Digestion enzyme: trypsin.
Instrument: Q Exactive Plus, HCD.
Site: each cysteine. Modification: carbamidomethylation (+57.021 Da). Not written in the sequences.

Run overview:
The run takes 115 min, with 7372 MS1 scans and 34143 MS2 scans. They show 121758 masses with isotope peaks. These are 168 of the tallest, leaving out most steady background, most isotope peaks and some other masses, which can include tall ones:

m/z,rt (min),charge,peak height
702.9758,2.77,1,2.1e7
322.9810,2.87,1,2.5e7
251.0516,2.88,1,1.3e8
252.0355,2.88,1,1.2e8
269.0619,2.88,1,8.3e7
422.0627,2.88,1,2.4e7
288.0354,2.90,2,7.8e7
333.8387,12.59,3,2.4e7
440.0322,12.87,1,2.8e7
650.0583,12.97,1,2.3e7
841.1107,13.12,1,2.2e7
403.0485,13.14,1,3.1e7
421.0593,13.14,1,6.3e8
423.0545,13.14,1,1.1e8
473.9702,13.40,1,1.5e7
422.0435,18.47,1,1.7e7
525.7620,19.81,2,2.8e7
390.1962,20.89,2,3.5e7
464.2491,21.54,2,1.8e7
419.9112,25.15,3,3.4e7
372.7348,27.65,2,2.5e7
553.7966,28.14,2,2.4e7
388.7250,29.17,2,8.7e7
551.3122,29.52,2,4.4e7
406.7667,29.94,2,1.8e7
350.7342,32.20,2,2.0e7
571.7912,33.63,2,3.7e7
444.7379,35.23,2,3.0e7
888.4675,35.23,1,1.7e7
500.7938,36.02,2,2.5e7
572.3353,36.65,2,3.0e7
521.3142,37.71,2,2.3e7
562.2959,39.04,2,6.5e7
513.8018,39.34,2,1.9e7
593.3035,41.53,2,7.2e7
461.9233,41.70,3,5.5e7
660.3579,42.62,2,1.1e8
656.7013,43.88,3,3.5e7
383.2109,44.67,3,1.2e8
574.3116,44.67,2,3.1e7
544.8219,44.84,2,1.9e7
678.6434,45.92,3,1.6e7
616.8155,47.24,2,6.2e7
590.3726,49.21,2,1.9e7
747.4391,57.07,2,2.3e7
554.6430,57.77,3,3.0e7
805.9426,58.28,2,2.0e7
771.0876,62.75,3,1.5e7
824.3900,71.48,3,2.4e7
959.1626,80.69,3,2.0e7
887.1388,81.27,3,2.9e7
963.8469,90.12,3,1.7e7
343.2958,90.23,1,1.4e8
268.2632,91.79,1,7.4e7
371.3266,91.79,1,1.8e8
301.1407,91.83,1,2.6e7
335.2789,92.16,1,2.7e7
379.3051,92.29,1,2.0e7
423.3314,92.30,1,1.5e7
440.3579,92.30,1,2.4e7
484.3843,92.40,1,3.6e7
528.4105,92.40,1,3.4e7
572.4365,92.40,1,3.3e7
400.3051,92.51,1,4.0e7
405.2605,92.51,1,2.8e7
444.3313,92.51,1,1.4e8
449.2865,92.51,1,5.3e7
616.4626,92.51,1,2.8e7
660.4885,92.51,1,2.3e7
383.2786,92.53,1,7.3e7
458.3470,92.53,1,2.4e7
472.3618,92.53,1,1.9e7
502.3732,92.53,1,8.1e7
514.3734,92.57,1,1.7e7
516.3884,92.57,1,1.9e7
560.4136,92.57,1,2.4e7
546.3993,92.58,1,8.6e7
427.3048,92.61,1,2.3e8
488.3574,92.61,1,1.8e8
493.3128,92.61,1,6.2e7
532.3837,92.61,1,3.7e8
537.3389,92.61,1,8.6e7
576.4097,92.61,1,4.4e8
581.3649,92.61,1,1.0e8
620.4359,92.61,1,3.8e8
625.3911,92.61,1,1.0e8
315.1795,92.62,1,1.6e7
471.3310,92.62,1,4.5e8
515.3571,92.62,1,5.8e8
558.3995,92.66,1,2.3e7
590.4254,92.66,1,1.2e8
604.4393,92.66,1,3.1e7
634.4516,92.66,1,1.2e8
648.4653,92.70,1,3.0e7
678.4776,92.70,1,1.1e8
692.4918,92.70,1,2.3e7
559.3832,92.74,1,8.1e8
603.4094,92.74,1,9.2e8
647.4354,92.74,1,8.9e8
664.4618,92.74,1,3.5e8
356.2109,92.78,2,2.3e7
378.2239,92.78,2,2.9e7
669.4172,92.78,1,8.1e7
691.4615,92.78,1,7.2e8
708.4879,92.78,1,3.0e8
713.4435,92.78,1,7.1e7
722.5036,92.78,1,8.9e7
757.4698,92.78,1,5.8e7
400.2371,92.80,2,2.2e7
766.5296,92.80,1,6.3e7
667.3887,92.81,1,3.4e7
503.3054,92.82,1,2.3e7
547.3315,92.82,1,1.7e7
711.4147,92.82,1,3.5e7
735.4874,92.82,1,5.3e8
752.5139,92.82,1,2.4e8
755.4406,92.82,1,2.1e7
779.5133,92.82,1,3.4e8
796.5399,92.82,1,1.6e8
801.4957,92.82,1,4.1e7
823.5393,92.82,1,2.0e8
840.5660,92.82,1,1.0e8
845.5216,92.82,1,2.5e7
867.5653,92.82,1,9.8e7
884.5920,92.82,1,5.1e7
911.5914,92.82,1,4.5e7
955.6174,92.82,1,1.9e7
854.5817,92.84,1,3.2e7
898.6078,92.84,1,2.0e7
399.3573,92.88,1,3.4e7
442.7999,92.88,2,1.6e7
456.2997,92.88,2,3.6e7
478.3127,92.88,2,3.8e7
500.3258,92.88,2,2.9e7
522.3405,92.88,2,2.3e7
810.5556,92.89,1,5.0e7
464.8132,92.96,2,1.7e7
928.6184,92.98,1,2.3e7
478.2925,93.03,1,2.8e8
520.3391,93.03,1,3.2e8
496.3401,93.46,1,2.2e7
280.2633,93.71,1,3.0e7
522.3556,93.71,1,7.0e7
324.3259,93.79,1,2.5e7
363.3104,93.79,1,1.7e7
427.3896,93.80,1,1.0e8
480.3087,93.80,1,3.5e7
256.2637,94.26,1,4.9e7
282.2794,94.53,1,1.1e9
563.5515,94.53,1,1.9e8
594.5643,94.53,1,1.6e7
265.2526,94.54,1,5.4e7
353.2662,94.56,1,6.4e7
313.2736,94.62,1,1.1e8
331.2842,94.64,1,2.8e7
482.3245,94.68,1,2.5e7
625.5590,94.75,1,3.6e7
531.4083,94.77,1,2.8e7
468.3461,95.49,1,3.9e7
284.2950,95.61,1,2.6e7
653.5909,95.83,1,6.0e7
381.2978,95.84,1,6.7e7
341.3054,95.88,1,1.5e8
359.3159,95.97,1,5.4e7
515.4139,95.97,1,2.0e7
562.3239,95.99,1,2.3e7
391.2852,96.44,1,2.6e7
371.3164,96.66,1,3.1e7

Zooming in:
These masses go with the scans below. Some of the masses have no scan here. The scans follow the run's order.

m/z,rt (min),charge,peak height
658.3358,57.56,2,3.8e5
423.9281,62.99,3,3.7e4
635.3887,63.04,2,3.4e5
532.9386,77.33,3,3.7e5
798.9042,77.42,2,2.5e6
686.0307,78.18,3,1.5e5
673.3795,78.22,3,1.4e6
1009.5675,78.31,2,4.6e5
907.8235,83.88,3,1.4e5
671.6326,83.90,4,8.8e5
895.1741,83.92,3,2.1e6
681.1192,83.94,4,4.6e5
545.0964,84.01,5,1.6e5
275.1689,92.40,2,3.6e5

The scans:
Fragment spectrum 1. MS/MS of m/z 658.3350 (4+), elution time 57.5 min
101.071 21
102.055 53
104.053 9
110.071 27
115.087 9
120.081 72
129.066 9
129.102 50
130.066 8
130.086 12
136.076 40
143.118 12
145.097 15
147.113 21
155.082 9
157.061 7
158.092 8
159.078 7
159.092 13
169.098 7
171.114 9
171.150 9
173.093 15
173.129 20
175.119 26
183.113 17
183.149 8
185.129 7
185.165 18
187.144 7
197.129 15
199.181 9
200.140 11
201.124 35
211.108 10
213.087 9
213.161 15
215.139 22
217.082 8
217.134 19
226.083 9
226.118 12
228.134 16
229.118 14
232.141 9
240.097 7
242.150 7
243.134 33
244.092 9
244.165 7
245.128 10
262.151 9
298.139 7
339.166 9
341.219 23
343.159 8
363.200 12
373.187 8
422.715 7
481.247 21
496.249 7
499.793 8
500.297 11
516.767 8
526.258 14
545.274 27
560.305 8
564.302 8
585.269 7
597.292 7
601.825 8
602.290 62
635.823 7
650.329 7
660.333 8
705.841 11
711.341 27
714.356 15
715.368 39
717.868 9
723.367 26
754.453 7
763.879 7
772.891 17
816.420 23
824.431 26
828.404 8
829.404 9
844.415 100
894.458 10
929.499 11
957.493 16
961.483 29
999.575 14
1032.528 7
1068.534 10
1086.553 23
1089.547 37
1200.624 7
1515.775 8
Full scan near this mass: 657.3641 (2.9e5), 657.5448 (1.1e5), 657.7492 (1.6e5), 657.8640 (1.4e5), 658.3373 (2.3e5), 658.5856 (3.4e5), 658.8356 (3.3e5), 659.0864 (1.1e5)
Proposed sequence: RSQTD(+14.02)LELEVENLGAHLNAYTSR
Conf.: 60%
Other candidates: R(+14.02)SQTDLELEVENLGAHLNAYTSR (25%)
Peak annotations, taking the likeliest candidate: 175.119 -> y1 +R; 262.151 -> y2 +S; 363.200 -> y3 +T; 526.258 -> y4 +Y; 597.292 -> y5 +A; 711.341 -> y6 +N; 824.431 -> y7 +L; 961.483 -> y8 +H; 481.247 -> y8++; 1032.528 -> y9 +A; 516.767 -> y9++; 1089.547 -> y10 +G; 545.274 -> y10++; 601.825 -> y11++ +L; 723.367 -> y13++ +EN; 772.891 -> y14++ +V; 602.290 -> b5; 715.368 -> b6 +L; 844.415 -> b7 +E; 422.715 -> b7++; 957.493 -> b8 +L; 1086.553 -> b9 +E; 158.092 -> y1-NH3; 245.128 -> y2-NH3; 650.329 -> y12-NH3++; 714.356 -> y13-H2O++; 763.879 -> y14-H2O++; 828.404 -> y15-H2O++; 585.269 -> b5-NH3; 1068.534 -> b9-H2O; 705.841 -> b12-H2O++; 816.420 -> a7; 129.066 -> internal GA; 143.118 -> internal LG-CO; 171.114 -> internal LG; 200.140 -> internal NL-CO; 201.124 -> internal EV-CO; 211.108 -> internal EV-H2O; 215.139 -> internal D(+14.02)L-CO; 226.083 -> internal EN-H2O; 228.134 -> internal NL; 229.118 -> internal EV; 242.150 -> internal LGA; 243.134 -> internal D(+14.02)L; 244.092 -> internal EN; 343.159 -> internal VEN; 101.071 -> immonium Q; 102.055 -> immonium E; 110.071 -> immonium H; 136.076 -> immonium Y

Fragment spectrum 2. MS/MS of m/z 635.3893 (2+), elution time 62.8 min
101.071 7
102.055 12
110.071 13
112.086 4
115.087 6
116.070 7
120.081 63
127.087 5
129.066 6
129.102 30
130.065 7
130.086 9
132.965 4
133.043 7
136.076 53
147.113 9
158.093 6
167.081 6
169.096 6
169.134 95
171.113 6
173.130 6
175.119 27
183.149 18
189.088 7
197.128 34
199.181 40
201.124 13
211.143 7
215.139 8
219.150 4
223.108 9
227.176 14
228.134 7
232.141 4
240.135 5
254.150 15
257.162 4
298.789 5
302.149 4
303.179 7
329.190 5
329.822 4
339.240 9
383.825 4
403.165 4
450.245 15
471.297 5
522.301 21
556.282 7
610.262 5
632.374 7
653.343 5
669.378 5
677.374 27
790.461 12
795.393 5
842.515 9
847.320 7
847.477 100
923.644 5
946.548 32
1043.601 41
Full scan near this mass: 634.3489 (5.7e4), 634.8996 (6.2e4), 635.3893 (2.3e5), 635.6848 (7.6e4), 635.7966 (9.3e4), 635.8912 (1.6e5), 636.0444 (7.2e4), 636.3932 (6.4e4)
Proposed sequence: LLPVGLNLFAGR
Conf.: 99%
Peak annotations: 175.119 -> y1 +R; 232.141 -> y2 +G; 303.179 -> y3 +A; 450.245 -> y4 +F; 677.374 -> y6 +NL; 790.461 -> y7 +L; 847.477 -> y8 +G; 946.548 -> y9 +V; 1043.601 -> y10 +P; 522.301 -> y10++; 227.176 -> b2 +LL; 158.093 -> y1-NH3; 199.181 -> a2; 101.071 -> internal AG-CO; 129.066 -> internal AG; 169.134 -> internal PV-CO; 171.113 -> internal GL; 183.149 -> internal LP-CO; 197.128 -> internal PV; 211.143 -> internal LP; 228.134 -> internal LN; 254.150 -> internal PVG; 112.086 -> immonium R-NH3; 120.081 -> immonium F

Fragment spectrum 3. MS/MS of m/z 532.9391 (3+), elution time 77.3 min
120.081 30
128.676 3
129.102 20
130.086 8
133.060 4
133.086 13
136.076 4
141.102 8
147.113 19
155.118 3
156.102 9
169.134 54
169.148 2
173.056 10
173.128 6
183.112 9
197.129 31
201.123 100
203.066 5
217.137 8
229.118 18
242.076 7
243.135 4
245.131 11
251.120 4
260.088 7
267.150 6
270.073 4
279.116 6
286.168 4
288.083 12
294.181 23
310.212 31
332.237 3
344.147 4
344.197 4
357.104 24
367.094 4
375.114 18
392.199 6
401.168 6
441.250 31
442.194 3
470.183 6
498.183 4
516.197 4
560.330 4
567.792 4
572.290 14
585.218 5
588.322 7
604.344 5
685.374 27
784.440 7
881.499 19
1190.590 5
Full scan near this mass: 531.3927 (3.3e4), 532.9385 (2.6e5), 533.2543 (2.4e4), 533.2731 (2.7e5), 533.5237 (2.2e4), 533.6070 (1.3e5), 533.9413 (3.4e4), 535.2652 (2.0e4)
Proposed sequence: EIN(+0.98)GDSVPVLMFFK
Conf.: 90%
Peak annotations: 147.113 -> y1 +K; 294.181 -> y2 +F; 441.250 -> y3 +F; 572.290 -> y4 +M; 685.374 -> y5 +L; 784.440 -> y6 +V; 881.499 -> y7 +P; 243.135 -> b2 +EI; 129.102 -> y1-H2O; 130.086 -> y1-NH3; 242.076 -> internal GDS-H2O; 260.088 -> internal GDS; 288.083 -> internal N(+0.98)GD; 310.212 -> internal PVL; 375.114 -> internal N(+0.98)GDS; 392.199 -> internal LMF; 401.168 -> internal IN(+0.98)GD; 588.322 -> internal PVLMF; 120.081 -> immonium F

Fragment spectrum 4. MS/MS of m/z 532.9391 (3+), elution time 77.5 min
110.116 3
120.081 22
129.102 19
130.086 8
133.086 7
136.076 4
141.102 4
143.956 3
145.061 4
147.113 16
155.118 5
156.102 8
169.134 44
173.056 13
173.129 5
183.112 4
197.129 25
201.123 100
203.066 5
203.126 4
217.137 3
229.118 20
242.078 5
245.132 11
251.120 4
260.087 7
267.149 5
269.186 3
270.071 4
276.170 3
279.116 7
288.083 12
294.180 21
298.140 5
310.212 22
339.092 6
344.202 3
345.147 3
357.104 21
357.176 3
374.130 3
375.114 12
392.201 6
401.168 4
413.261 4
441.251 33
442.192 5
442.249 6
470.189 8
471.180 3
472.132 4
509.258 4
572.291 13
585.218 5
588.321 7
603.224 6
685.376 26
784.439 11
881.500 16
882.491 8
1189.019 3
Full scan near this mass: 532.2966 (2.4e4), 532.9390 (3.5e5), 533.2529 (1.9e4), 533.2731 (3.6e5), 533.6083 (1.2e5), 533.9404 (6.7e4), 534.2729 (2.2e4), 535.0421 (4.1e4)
The same precursor as scan 3 and at about the same time. Recurring here: scan 3's y1, y2, y3, y4, y5, y6 and y7.
Proposed sequence: EIN(+0.98)GDSVPVLMFFK
Conf.: 90%
Peak annotations: 147.113 -> y1 +K; 294.180 -> y2 +F; 441.251 -> y3 +F; 572.291 -> y4 +M; 685.376 -> y5 +L; 784.439 -> y6 +V; 881.500 -> y7 +P; 129.102 -> y1-H2O; 130.086 -> y1-NH3; 276.170 -> y2-H2O; 242.078 -> internal GDS-H2O; 260.087 -> internal GDS; 288.083 -> internal N(+0.98)GD; 310.212 -> internal PVL; 344.202 -> internal VLM; 375.114 -> internal N(+0.98)GDS; 392.201 -> internal LMF; 401.168 -> internal IN(+0.98)GD; 588.321 -> internal PVLMF; 120.081 -> immonium F

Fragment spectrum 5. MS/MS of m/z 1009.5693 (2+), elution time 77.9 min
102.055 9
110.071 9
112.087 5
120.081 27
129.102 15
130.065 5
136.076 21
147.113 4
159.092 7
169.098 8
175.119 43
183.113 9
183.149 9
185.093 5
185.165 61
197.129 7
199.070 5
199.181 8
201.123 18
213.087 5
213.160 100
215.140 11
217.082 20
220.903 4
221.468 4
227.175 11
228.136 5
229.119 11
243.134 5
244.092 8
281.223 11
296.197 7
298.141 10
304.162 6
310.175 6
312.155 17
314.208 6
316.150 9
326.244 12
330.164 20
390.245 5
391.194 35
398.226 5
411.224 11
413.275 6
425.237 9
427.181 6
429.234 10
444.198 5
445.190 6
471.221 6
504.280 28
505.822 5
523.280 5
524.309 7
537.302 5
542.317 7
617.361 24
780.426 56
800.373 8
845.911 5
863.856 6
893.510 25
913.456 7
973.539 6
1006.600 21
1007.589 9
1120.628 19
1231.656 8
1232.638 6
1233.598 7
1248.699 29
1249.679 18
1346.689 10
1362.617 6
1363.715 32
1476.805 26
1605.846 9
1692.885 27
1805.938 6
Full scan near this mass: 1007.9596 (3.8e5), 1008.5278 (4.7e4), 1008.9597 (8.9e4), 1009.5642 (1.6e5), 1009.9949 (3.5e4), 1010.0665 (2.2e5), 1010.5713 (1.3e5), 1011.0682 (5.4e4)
Proposed sequence: VLISELDQNLIYLLSER
Conf.: 90%
Peak annotations: 175.119 -> y1 +R; 304.162 -> y2 +E; 391.194 -> y3 +S; 504.280 -> y4 +L; 617.361 -> y5 +L; 780.426 -> y6 +Y; 893.510 -> y7 +I; 1006.600 -> y8 +L; 1120.628 -> y9 +N; 1248.699 -> y10 +Q; 1363.715 -> y11 +D; 1476.805 -> y12 +L; 1605.846 -> y13 +E; 1692.885 -> y14 +S; 1805.938 -> y15 +I; 213.160 -> b2 +VL; 326.244 -> b3 +I; 413.275 -> b4 +S; 542.317 -> b5 +E; 1231.656 -> y10-NH3; 1346.689 -> y11-NH3; 524.309 -> b5-H2O; 185.165 -> a2; 183.113 -> internal IS-H2O; 199.070 -> internal SE-H2O; 199.181 -> internal LI-CO; 201.123 -> internal IS; 215.140 -> internal EL-CO; 217.082 -> internal SE; 227.175 -> internal LI; 228.136 -> internal NL; 229.119 -> internal LD; 243.134 -> internal EL; 244.092 -> internal DQ; 296.197 -> internal LIS-H2O; 312.155 -> internal ISE-H2O; 314.208 -> internal LIS; 330.164 -> internal ISE; 445.190 -> internal SELD; 471.221 -> internal LDQN; 102.055 -> immonium E; 112.087 -> immonium R-NH3; 136.076 -> immonium Y

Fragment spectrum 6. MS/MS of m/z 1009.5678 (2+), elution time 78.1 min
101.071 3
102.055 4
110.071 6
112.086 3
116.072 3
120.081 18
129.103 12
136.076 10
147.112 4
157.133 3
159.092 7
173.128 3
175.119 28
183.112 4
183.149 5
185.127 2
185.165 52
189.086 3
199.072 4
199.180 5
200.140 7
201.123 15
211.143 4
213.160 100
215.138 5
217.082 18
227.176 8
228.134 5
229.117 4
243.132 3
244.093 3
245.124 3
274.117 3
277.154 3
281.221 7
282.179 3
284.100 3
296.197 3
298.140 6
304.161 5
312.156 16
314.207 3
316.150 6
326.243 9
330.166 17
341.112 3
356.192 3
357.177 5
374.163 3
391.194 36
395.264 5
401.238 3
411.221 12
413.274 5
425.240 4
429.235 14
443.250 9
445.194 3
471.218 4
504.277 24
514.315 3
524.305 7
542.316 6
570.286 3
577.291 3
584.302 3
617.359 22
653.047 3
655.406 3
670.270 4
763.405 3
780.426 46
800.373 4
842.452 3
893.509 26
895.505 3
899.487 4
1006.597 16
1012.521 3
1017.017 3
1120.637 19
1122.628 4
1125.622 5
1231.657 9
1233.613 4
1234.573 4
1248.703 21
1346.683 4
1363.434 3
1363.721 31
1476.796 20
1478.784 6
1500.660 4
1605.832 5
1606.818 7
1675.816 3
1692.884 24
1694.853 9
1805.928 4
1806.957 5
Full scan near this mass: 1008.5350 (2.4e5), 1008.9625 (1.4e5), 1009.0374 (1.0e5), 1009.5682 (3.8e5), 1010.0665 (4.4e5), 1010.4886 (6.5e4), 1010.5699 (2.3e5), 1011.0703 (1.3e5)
Same precursor as scan 5 and at about the same time. Recurring here: scan 5's y7, y8, y9, y10, y11, y12, y13 and y14.
Proposed sequence: VLISELDQNLIYLLSER
Conf.: 99%
Peak annotations: 175.119 -> y1 +R; 304.161 -> y2 +E; 391.194 -> y3 +S; 504.277 -> y4 +L; 617.359 -> y5 +L; 780.426 -> y6 +Y; 893.509 -> y7 +I; 1006.597 -> y8 +L; 1120.637 -> y9 +N; 1248.703 -> y10 +Q; 1363.721 -> y11 +D; 1476.796 -> y12 +L; 1605.832 -> y13 +E; 1692.884 -> y14 +S; 213.160 -> b2 +VL; 326.243 -> b3 +I; 413.274 -> b4 +S; 542.316 -> b5 +E; 655.406 -> b6 +L; 1012.521 -> b9 +DQN; 1125.622 -> b10 +L; 374.163 -> y3-NH3; 763.405 -> y6-NH3; 1231.657 -> y10-NH3; 1346.683 -> y11-NH3; 395.264 -> b4-H2O; 524.305 -> b5-H2O; 185.165 -> a2; 173.128 -> internal IS-CO; 183.112 -> internal IS-H2O; 189.086 -> internal SE-CO; 199.072 -> internal SE-H2O; 199.180 -> internal LI-CO; 200.140 -> internal NL-CO; 201.123 -> internal IS; 215.138 -> internal EL-CO; 217.082 -> internal SE; 227.176 -> internal LI; 228.134 -> internal NL; 229.117 -> internal LD; 243.132 -> internal EL; 244.093 -> internal DQ; 277.154 -> internal IY; 296.197 -> internal LIS-H2O; 312.156 -> internal ISE-H2O; 314.207 -> internal LIS; 330.166 -> internal ISE; 356.192 -> internal QNL; 357.177 -> internal LDQ; 443.250 -> internal LISE; 445.194 -> internal SELD; 471.218 -> internal LDQN; 101.071 -> immonium Q; 102.055 -> immonium E; 112.086 -> immonium R-NH3; 136.076 -> immonium Y

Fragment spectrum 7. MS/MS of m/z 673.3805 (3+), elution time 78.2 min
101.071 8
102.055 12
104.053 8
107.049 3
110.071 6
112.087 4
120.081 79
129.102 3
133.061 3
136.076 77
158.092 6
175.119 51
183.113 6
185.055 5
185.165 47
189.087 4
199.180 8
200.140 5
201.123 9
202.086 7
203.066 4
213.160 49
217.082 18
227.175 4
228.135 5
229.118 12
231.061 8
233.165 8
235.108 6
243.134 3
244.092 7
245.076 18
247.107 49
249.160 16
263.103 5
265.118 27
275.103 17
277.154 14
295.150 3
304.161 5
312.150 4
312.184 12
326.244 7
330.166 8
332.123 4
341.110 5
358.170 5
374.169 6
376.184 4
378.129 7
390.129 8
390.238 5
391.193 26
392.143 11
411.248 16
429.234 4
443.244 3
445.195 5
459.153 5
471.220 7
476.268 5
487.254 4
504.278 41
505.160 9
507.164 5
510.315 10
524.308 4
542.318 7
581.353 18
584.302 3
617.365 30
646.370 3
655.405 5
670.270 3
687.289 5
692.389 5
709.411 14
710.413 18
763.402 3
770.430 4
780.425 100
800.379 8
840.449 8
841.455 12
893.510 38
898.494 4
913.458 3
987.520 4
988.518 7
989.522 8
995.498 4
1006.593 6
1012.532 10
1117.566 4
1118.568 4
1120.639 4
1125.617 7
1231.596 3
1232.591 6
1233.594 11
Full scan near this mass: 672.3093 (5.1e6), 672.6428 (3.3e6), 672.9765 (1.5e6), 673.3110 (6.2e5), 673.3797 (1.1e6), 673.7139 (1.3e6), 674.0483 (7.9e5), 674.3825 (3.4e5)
Same neutral mass as scan 6, in a different charge state and at about the same time. Recurring here: that scan's y2, y3, y4, y5, y6, y7, y8 and y9.
Proposed sequence: VLISELDQNLIYLLSER
Conf.: 99%
Peak annotations: 175.119 -> y1 +R; 304.161 -> y2 +E; 391.193 -> y3 +S; 504.278 -> y4 +L; 617.365 -> y5 +L; 780.425 -> y6 +Y; 893.510 -> y7 +I; 1006.593 -> y8 +L; 1120.639 -> y9 +N; 213.160 -> b2 +VL; 326.244 -> b3 +I; 542.318 -> b5 +SE; 655.405 -> b6 +L; 770.430 -> b7 +D; 898.494 -> b8 +Q; 1012.532 -> b9 +N; 1125.617 -> b10 +L; 158.092 -> y1-NH3; 374.169 -> y3-NH3; 487.254 -> y4-NH3; 763.402 -> y6-NH3; 524.308 -> b5-H2O; 995.498 -> b9-NH3; 185.165 -> a2; 183.113 -> internal IS-H2O; 189.087 -> internal SE-CO; 199.180 -> internal LI-CO; 200.140 -> internal NL-CO; 201.123 -> internal IS; 217.082 -> internal SE; 227.175 -> internal LI; 228.135 -> internal NL; 229.118 -> internal LD; 243.134 -> internal EL; 244.092 -> internal DQ; 249.160 -> internal IY-CO; 277.154 -> internal IY; 330.166 -> internal ISE; 390.238 -> internal LIY; 445.195 -> internal SELD; 471.220 -> internal LDQN; 101.071 -> immonium Q; 102.055 -> immonium E; 112.087 -> immonium R-NH3; 136.076 -> immonium Y

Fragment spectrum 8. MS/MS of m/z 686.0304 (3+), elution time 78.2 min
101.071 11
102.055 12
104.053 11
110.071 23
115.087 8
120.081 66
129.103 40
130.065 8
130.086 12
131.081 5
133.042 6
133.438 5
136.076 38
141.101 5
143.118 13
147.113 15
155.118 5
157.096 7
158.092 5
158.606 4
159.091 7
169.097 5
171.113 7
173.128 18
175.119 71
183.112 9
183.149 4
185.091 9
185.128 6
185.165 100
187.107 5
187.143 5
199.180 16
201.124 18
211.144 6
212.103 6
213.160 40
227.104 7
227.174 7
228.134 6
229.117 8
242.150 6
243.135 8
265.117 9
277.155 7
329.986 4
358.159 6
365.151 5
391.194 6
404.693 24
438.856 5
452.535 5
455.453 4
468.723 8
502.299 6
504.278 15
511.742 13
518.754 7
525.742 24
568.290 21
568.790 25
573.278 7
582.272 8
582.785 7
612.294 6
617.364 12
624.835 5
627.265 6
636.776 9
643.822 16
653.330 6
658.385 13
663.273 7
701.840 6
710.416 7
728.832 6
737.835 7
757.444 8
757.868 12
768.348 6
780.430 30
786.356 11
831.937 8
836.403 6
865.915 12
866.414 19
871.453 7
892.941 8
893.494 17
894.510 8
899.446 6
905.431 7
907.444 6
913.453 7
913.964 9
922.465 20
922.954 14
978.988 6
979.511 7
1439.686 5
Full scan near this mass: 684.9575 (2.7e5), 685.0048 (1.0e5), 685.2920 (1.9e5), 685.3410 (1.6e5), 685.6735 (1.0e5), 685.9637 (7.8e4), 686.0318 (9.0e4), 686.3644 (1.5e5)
Relative to scan 5, this peptide measures about 37.95 Da heavier. Recurring here: that scan's b2, y1, y3, y4, y5 and y6.
Proposed sequence: VLISELDQNLIYLLSER with a potassium ion in place of a proton (+37.956 Da); the site is not settled
Conf.: 90%
Peak annotations: 175.119 -> y1 +R; 391.194 -> y3 +SE; 504.278 -> y4 +L; 617.364 -> y5 +L; 780.430 -> y6 +Y; 865.915 -> y14++; 922.465 -> y15++ +I; 213.160 -> b2 +VL; 158.092 -> y1-NH3; 913.453 -> y15-H2O++; 913.964 -> y15-NH3++; 185.165 -> a2; 101.071 -> immonium Q; 102.055 -> immonium E; 136.076 -> immonium Y; 866.414 -> y14++ isotope

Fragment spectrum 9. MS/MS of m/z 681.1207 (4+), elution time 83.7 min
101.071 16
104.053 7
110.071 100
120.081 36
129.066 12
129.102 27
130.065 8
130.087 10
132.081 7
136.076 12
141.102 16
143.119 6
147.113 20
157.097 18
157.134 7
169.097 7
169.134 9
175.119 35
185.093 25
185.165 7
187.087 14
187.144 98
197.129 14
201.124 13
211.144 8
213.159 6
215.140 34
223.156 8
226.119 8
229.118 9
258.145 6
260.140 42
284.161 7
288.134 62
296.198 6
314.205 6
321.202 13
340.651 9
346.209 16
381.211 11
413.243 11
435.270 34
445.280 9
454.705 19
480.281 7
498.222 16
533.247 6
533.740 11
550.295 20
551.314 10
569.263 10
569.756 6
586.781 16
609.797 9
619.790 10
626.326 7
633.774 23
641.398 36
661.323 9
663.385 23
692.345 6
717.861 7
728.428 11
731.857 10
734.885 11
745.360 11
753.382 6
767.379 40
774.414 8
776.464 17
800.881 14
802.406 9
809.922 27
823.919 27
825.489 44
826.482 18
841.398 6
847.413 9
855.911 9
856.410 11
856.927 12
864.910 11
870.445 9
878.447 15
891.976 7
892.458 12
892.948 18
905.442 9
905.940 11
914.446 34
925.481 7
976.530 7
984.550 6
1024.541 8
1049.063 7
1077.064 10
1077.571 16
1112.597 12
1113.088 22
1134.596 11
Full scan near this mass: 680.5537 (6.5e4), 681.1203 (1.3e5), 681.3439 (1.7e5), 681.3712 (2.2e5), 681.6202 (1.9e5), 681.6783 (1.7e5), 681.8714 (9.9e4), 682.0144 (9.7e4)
Proposed sequence: TWLPAGEALLQMIAIHLPSPVVAQK with a potassium ion in place of a proton (+37.956 Da) (unlocalised)
Conf.: 90%
Peak annotations: 147.113 -> y1 +K; 346.209 -> y3 +AQ; 445.280 -> y4 +V; 641.398 -> y6 +PV; 321.202 -> y6++; 728.428 -> y7 +S; 825.489 -> y8 +P; 413.243 -> y8++; 1077.064 -> y20++; 1112.597 -> y21++ +A; 774.414 -> y22+++ +P; 288.134 -> b2 +TW; 626.326 -> b6; 892.458 -> b16++; 129.102 -> y1-H2O; 130.087 -> y1-NH3; 258.145 -> y2-NH3; 260.140 -> a2; 226.119 -> internal PAG; 284.161 -> internal SPV; 296.198 -> internal PVV; 381.211 -> internal PSPV; 435.270 -> internal IAIH; 480.281 -> internal PSPVV; 101.071 -> immonium Q; 104.053 -> immonium M; 110.071 -> immonium H; 1077.571 -> y20++ isotope

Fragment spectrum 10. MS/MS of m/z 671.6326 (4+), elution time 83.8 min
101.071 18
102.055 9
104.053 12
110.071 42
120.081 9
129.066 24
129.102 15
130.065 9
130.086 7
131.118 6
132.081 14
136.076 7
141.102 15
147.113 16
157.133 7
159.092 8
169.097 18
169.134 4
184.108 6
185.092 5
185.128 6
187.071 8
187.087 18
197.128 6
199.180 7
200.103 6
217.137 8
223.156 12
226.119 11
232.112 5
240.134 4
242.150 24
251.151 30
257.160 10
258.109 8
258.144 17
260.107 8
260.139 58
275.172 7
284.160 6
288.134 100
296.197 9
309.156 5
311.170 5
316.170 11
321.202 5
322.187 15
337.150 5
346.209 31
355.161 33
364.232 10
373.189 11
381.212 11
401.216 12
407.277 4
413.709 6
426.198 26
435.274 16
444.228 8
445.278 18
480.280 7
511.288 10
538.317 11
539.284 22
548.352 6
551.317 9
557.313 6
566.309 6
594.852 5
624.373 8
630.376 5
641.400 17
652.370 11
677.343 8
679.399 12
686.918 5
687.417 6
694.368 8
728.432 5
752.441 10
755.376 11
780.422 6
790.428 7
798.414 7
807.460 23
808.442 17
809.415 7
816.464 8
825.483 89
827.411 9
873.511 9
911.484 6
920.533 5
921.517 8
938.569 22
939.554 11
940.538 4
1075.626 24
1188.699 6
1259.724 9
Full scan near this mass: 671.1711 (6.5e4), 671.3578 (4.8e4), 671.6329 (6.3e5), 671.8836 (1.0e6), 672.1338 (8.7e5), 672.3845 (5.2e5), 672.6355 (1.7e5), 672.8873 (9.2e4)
Against scan 9, this peptide measures about 37.95 Da lighter. The peaks in common include that scan's b2, y1, y3, y4, y6, y6++, y7 and y8.
Proposed sequence: TWLPAGEALLQMIAIHLPSPVVAQK
Conf.: 99%
Peak annotations: 147.113 -> y1 +K; 275.172 -> y2 +Q; 346.209 -> y3 +A; 445.278 -> y4 +V; 641.400 -> y6 +PV; 321.202 -> y6++; 728.432 -> y7 +S; 825.483 -> y8 +P; 938.569 -> y9 +L; 1075.626 -> y10 +H; 538.317 -> y10++; 1188.699 -> y11 +I; 594.852 -> y11++; 630.376 -> y12++ +A; 686.918 -> y13++ +I; 752.441 -> y14++ +M; 816.464 -> y15++ +Q; 288.134 -> b2 +TW; 401.216 -> b3 +L; 755.376 -> b7; 129.102 -> y1-H2O; 130.086 -> y1-NH3; 257.160 -> y2-H2O; 258.144 -> y2-NH3; 624.373 -> y6-NH3; 260.139 -> a2; 129.066 -> internal AG; 141.102 -> internal PA-CO; 157.133 -> internal AL-CO; 169.097 -> internal PA; 169.134 -> internal PV-CO; 185.092 -> internal PS; 185.128 -> internal AL; 187.071 -> internal GE; 197.128 -> internal PV; 200.103 -> internal AQ; 223.156 -> internal IH-CO; 226.119 -> internal PAG; 232.112 -> internal QM-CO; 242.150 -> internal LQ; 251.151 -> internal IH; 258.109 -> internal AGE; 260.107 -> internal QM; 284.160 -> internal SPV; 296.197 -> internal PVV; 316.170 -> internal MIA; 322.187 -> internal AIH; 355.161 -> internal PAGE; 364.232 -> internal IHL; 373.189 -> internal LQM; 381.212 -> internal PSPV; 426.198 -> internal PAGEA; 435.274 -> internal IAIH; 444.228 -> internal QMIA; 480.280 -> internal PSPVV; 539.284 -> internal PAGEAL; 551.317 -> internal PSPVVA; 101.071 -> immonium Q; 102.055 -> immonium E; 104.053 -> immonium M; 110.071 -> immonium H; 159.092 -> immonium W; 687.417 -> y13++ isotope

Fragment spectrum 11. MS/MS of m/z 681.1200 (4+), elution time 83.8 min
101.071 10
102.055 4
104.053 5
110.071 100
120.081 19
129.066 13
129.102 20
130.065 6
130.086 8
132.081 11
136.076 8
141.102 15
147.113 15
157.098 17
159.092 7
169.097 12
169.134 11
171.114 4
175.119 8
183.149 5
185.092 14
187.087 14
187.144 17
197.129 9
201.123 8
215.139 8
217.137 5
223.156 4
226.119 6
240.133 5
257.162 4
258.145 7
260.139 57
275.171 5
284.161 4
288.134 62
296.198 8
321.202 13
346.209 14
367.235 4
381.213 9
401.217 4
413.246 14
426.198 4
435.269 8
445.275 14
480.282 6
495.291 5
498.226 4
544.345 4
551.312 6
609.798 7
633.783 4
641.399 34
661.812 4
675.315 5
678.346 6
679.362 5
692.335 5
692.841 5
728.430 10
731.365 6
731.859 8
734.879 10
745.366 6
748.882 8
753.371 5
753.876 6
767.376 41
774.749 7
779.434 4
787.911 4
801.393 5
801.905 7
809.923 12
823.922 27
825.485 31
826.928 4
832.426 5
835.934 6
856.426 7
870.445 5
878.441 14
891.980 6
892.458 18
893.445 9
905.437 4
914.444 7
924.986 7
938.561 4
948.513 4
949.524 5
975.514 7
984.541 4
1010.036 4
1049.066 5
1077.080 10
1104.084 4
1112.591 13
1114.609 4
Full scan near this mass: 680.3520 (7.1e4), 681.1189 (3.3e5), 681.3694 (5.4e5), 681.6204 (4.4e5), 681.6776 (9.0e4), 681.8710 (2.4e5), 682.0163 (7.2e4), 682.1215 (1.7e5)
The same neutral mass and time as scan 9, whose y4, y6, y6++, y7, y8, y8++, y20++ and y21++ recur. So this is probably the same peptide, although on its own this scan gives no match.
Proposed sequence: unidentified

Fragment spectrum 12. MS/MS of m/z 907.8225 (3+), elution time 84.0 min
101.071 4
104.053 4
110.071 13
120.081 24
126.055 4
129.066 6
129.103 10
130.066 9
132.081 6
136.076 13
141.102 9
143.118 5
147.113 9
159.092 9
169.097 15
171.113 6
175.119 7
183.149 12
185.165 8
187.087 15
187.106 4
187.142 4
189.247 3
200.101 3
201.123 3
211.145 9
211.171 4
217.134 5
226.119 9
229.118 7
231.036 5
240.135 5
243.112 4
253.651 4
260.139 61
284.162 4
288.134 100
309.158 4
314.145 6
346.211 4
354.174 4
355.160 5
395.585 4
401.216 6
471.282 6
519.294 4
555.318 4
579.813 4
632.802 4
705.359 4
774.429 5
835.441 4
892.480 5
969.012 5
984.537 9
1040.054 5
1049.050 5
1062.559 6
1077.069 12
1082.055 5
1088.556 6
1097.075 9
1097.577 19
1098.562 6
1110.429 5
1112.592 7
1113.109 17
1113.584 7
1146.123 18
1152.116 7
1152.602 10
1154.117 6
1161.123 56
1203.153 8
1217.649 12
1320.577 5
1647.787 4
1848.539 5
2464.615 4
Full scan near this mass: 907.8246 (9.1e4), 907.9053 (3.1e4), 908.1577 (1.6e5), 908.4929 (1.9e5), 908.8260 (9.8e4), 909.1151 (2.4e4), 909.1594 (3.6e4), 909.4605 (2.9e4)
Proposed sequence: unknown

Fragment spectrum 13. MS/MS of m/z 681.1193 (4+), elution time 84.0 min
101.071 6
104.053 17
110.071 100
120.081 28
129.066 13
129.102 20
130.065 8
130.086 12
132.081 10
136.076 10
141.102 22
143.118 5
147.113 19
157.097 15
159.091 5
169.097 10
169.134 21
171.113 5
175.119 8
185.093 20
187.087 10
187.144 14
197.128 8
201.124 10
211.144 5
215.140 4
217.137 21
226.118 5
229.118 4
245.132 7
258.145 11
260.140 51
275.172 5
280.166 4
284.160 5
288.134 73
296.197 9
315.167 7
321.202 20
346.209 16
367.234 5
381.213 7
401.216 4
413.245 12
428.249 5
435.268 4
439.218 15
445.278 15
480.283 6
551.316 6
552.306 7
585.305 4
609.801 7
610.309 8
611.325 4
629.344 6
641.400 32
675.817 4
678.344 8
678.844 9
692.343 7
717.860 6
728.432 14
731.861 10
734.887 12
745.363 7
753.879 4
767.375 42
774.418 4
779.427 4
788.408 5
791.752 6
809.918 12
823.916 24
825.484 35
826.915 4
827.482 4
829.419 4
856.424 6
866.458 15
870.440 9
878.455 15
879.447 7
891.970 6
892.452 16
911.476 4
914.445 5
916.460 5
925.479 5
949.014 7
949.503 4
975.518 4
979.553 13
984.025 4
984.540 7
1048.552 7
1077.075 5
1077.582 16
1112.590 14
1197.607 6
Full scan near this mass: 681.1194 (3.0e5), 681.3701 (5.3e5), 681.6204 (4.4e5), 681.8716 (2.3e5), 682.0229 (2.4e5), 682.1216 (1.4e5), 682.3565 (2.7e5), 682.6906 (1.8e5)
Compared with scan 10, this peptide measures about 37.95 Da heavier. The peaks in common include that scan's y1, y2, y3, y4, y6, y6++, y7 and y8.
Proposed sequence: TWLPAGEALLQMIAIHLPSPVVAQK and a calcium ion in place of two protons (+37.947 Da), position not fixed by the fragments
Conf.: 90%
Peak annotations: 147.113 -> y1 +K; 275.172 -> y2 +Q; 346.209 -> y3 +A; 445.278 -> y4 +V; 641.400 -> y6 +PV; 321.202 -> y6++; 728.432 -> y7 +S; 825.484 -> y8 +P; 413.245 -> y8++; 1077.075 -> y20++; 1112.590 -> y21++ +A; 774.418 -> y22+++ +P; 288.134 -> b2 +TW; 401.216 -> b3 +L; 892.452 -> b16++; 129.102 -> y1-H2O; 130.086 -> y1-NH3; 258.145 -> y2-NH3; 428.249 -> y4-NH3; 260.140 -> a2; 129.066 -> internal AG; 141.102 -> internal PA-CO; 143.118 -> internal VA-CO; 157.097 -> internal PS-CO; 169.097 -> internal PA; 169.134 -> internal PV-CO; 171.113 -> internal VA; 185.093 -> internal PS; 197.128 -> internal PV; 211.144 -> internal LP; 217.137 -> internal MI-CO; 226.118 -> internal PAG; 245.132 -> internal MI; 284.160 -> internal SPV; 296.197 -> internal PVV; 367.234 -> internal PVVA; 381.213 -> internal PSPV; 435.268 -> internal IAIH; 480.283 -> internal PSPVV; 551.316 -> internal PSPVVA; 101.071 -> immonium Q; 104.053 -> immonium M; 110.071 -> immonium H; 159.091 -> immonium W

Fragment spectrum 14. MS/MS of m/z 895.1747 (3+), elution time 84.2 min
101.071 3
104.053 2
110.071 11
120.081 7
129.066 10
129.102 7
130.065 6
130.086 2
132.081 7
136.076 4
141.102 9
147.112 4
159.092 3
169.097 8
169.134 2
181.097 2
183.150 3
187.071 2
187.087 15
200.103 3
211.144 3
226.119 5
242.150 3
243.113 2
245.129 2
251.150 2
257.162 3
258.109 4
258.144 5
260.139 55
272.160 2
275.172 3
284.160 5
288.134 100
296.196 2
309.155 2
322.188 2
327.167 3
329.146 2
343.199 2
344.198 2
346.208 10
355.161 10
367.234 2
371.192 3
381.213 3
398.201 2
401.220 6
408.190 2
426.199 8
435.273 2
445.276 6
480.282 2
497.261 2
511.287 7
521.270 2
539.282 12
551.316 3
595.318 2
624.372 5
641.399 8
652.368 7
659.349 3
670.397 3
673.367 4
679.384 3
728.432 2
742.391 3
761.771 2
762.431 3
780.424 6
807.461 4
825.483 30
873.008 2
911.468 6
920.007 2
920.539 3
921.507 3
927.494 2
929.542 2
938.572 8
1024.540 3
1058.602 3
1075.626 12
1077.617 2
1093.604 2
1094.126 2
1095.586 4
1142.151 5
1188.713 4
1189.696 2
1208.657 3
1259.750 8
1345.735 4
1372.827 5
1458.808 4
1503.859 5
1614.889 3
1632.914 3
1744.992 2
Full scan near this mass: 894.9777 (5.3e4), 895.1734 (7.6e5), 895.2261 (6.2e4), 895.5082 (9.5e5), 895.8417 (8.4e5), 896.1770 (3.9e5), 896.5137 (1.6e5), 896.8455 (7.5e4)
Same neutral mass as scan 10, in a different charge state and at about the same time. The peaks in common include that scan's y3, y4, y6, y7, y8, y9, y10 and y11.
Proposed sequence: TWLPAGEALLQMIAIHLPSPVVAQK
Conf.: 99%
Peak annotations: 147.112 -> y1 +K; 275.172 -> y2 +Q; 346.208 -> y3 +A; 445.276 -> y4 +V; 641.399 -> y6 +PV; 728.432 -> y7 +S; 825.483 -> y8 +P; 938.572 -> y9 +L; 1075.626 -> y10 +H; 1188.713 -> y11 +I; 1259.750 -> y12 +A; 1372.827 -> y13 +I; 1503.859 -> y14 +M; 1744.992 -> y16 +LQ; 873.008 -> y16++; 929.542 -> y17++ +L; 1093.604 -> y21++; 1142.151 -> y22++ +P; 761.771 -> y22+++; 288.134 -> b2 +TW; 401.220 -> b3 +L; 129.102 -> y1-H2O; 130.086 -> y1-NH3; 257.162 -> y2-H2O; 258.144 -> y2-NH3; 624.372 -> y6-NH3; 807.461 -> y8-H2O; 1058.602 -> y10-NH3; 1614.889 -> y15-NH3; 1189.696 -> y23-H2O++; 921.507 -> b17-NH3++; 260.139 -> a2; 129.066 -> internal AG; 141.102 -> internal PA-CO; 169.097 -> internal PA; 183.150 -> internal LP-CO; 187.071 -> internal GE; 200.103 -> internal AQ; 211.144 -> internal LP; 226.119 -> internal PAG; 242.150 -> internal LQ; 251.150 -> internal IH; 258.109 -> internal AGE; 284.160 -> internal SPV; 296.196 -> internal PVV; 322.188 -> internal AIH; 329.146 -> internal AGEA; 355.161 -> internal PAGE; 367.234 -> internal PVVA; 371.192 -> internal GEAL; 381.213 -> internal PSPV; 426.199 -> internal PAGEA; 435.273 -> internal IAIH; 480.282 -> internal PSPVV; 539.282 -> internal PAGEAL; 551.316 -> internal PSPVVA; 101.071 -> immonium Q; 104.053 -> immonium M; 110.071 -> immonium H; 159.092 -> immonium W

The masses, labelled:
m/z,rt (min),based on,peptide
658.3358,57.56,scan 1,RSQTD(+14.02)LELEVENLGAHLNAYTSR (site uncertain)
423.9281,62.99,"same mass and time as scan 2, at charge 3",LLPVGLNLFAGR
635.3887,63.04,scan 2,LLPVGLNLFAGR
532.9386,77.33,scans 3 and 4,EIN(+0.98)GDSVPVLMFFK
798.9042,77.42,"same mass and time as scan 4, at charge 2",EIN(+0.98)GDSVPVLMFFK
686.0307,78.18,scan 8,"VLISELDQNLIYLLSER plus a potassium ion in place of a proton (+37.956 Da), site not determined"
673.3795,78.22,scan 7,VLISELDQNLIYLLSER
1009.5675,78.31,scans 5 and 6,VLISELDQNLIYLLSER
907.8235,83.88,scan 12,no label
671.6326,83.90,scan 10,TWLPAGEALLQMIAIHLPSPVVAQK
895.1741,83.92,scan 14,TWLPAGEALLQMIAIHLPSPVVAQK
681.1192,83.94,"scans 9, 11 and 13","TWLPAGEALLQMIAIHLPSPVVAQK, carrying a potassium ion in place of a proton (+37.956 Da) at an undetermined site"
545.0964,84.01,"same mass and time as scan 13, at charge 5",TWLPAGEALLQMIAIHLPSPVVAQK + a calcium ion in place of two protons (+37.947 Da) (site open)
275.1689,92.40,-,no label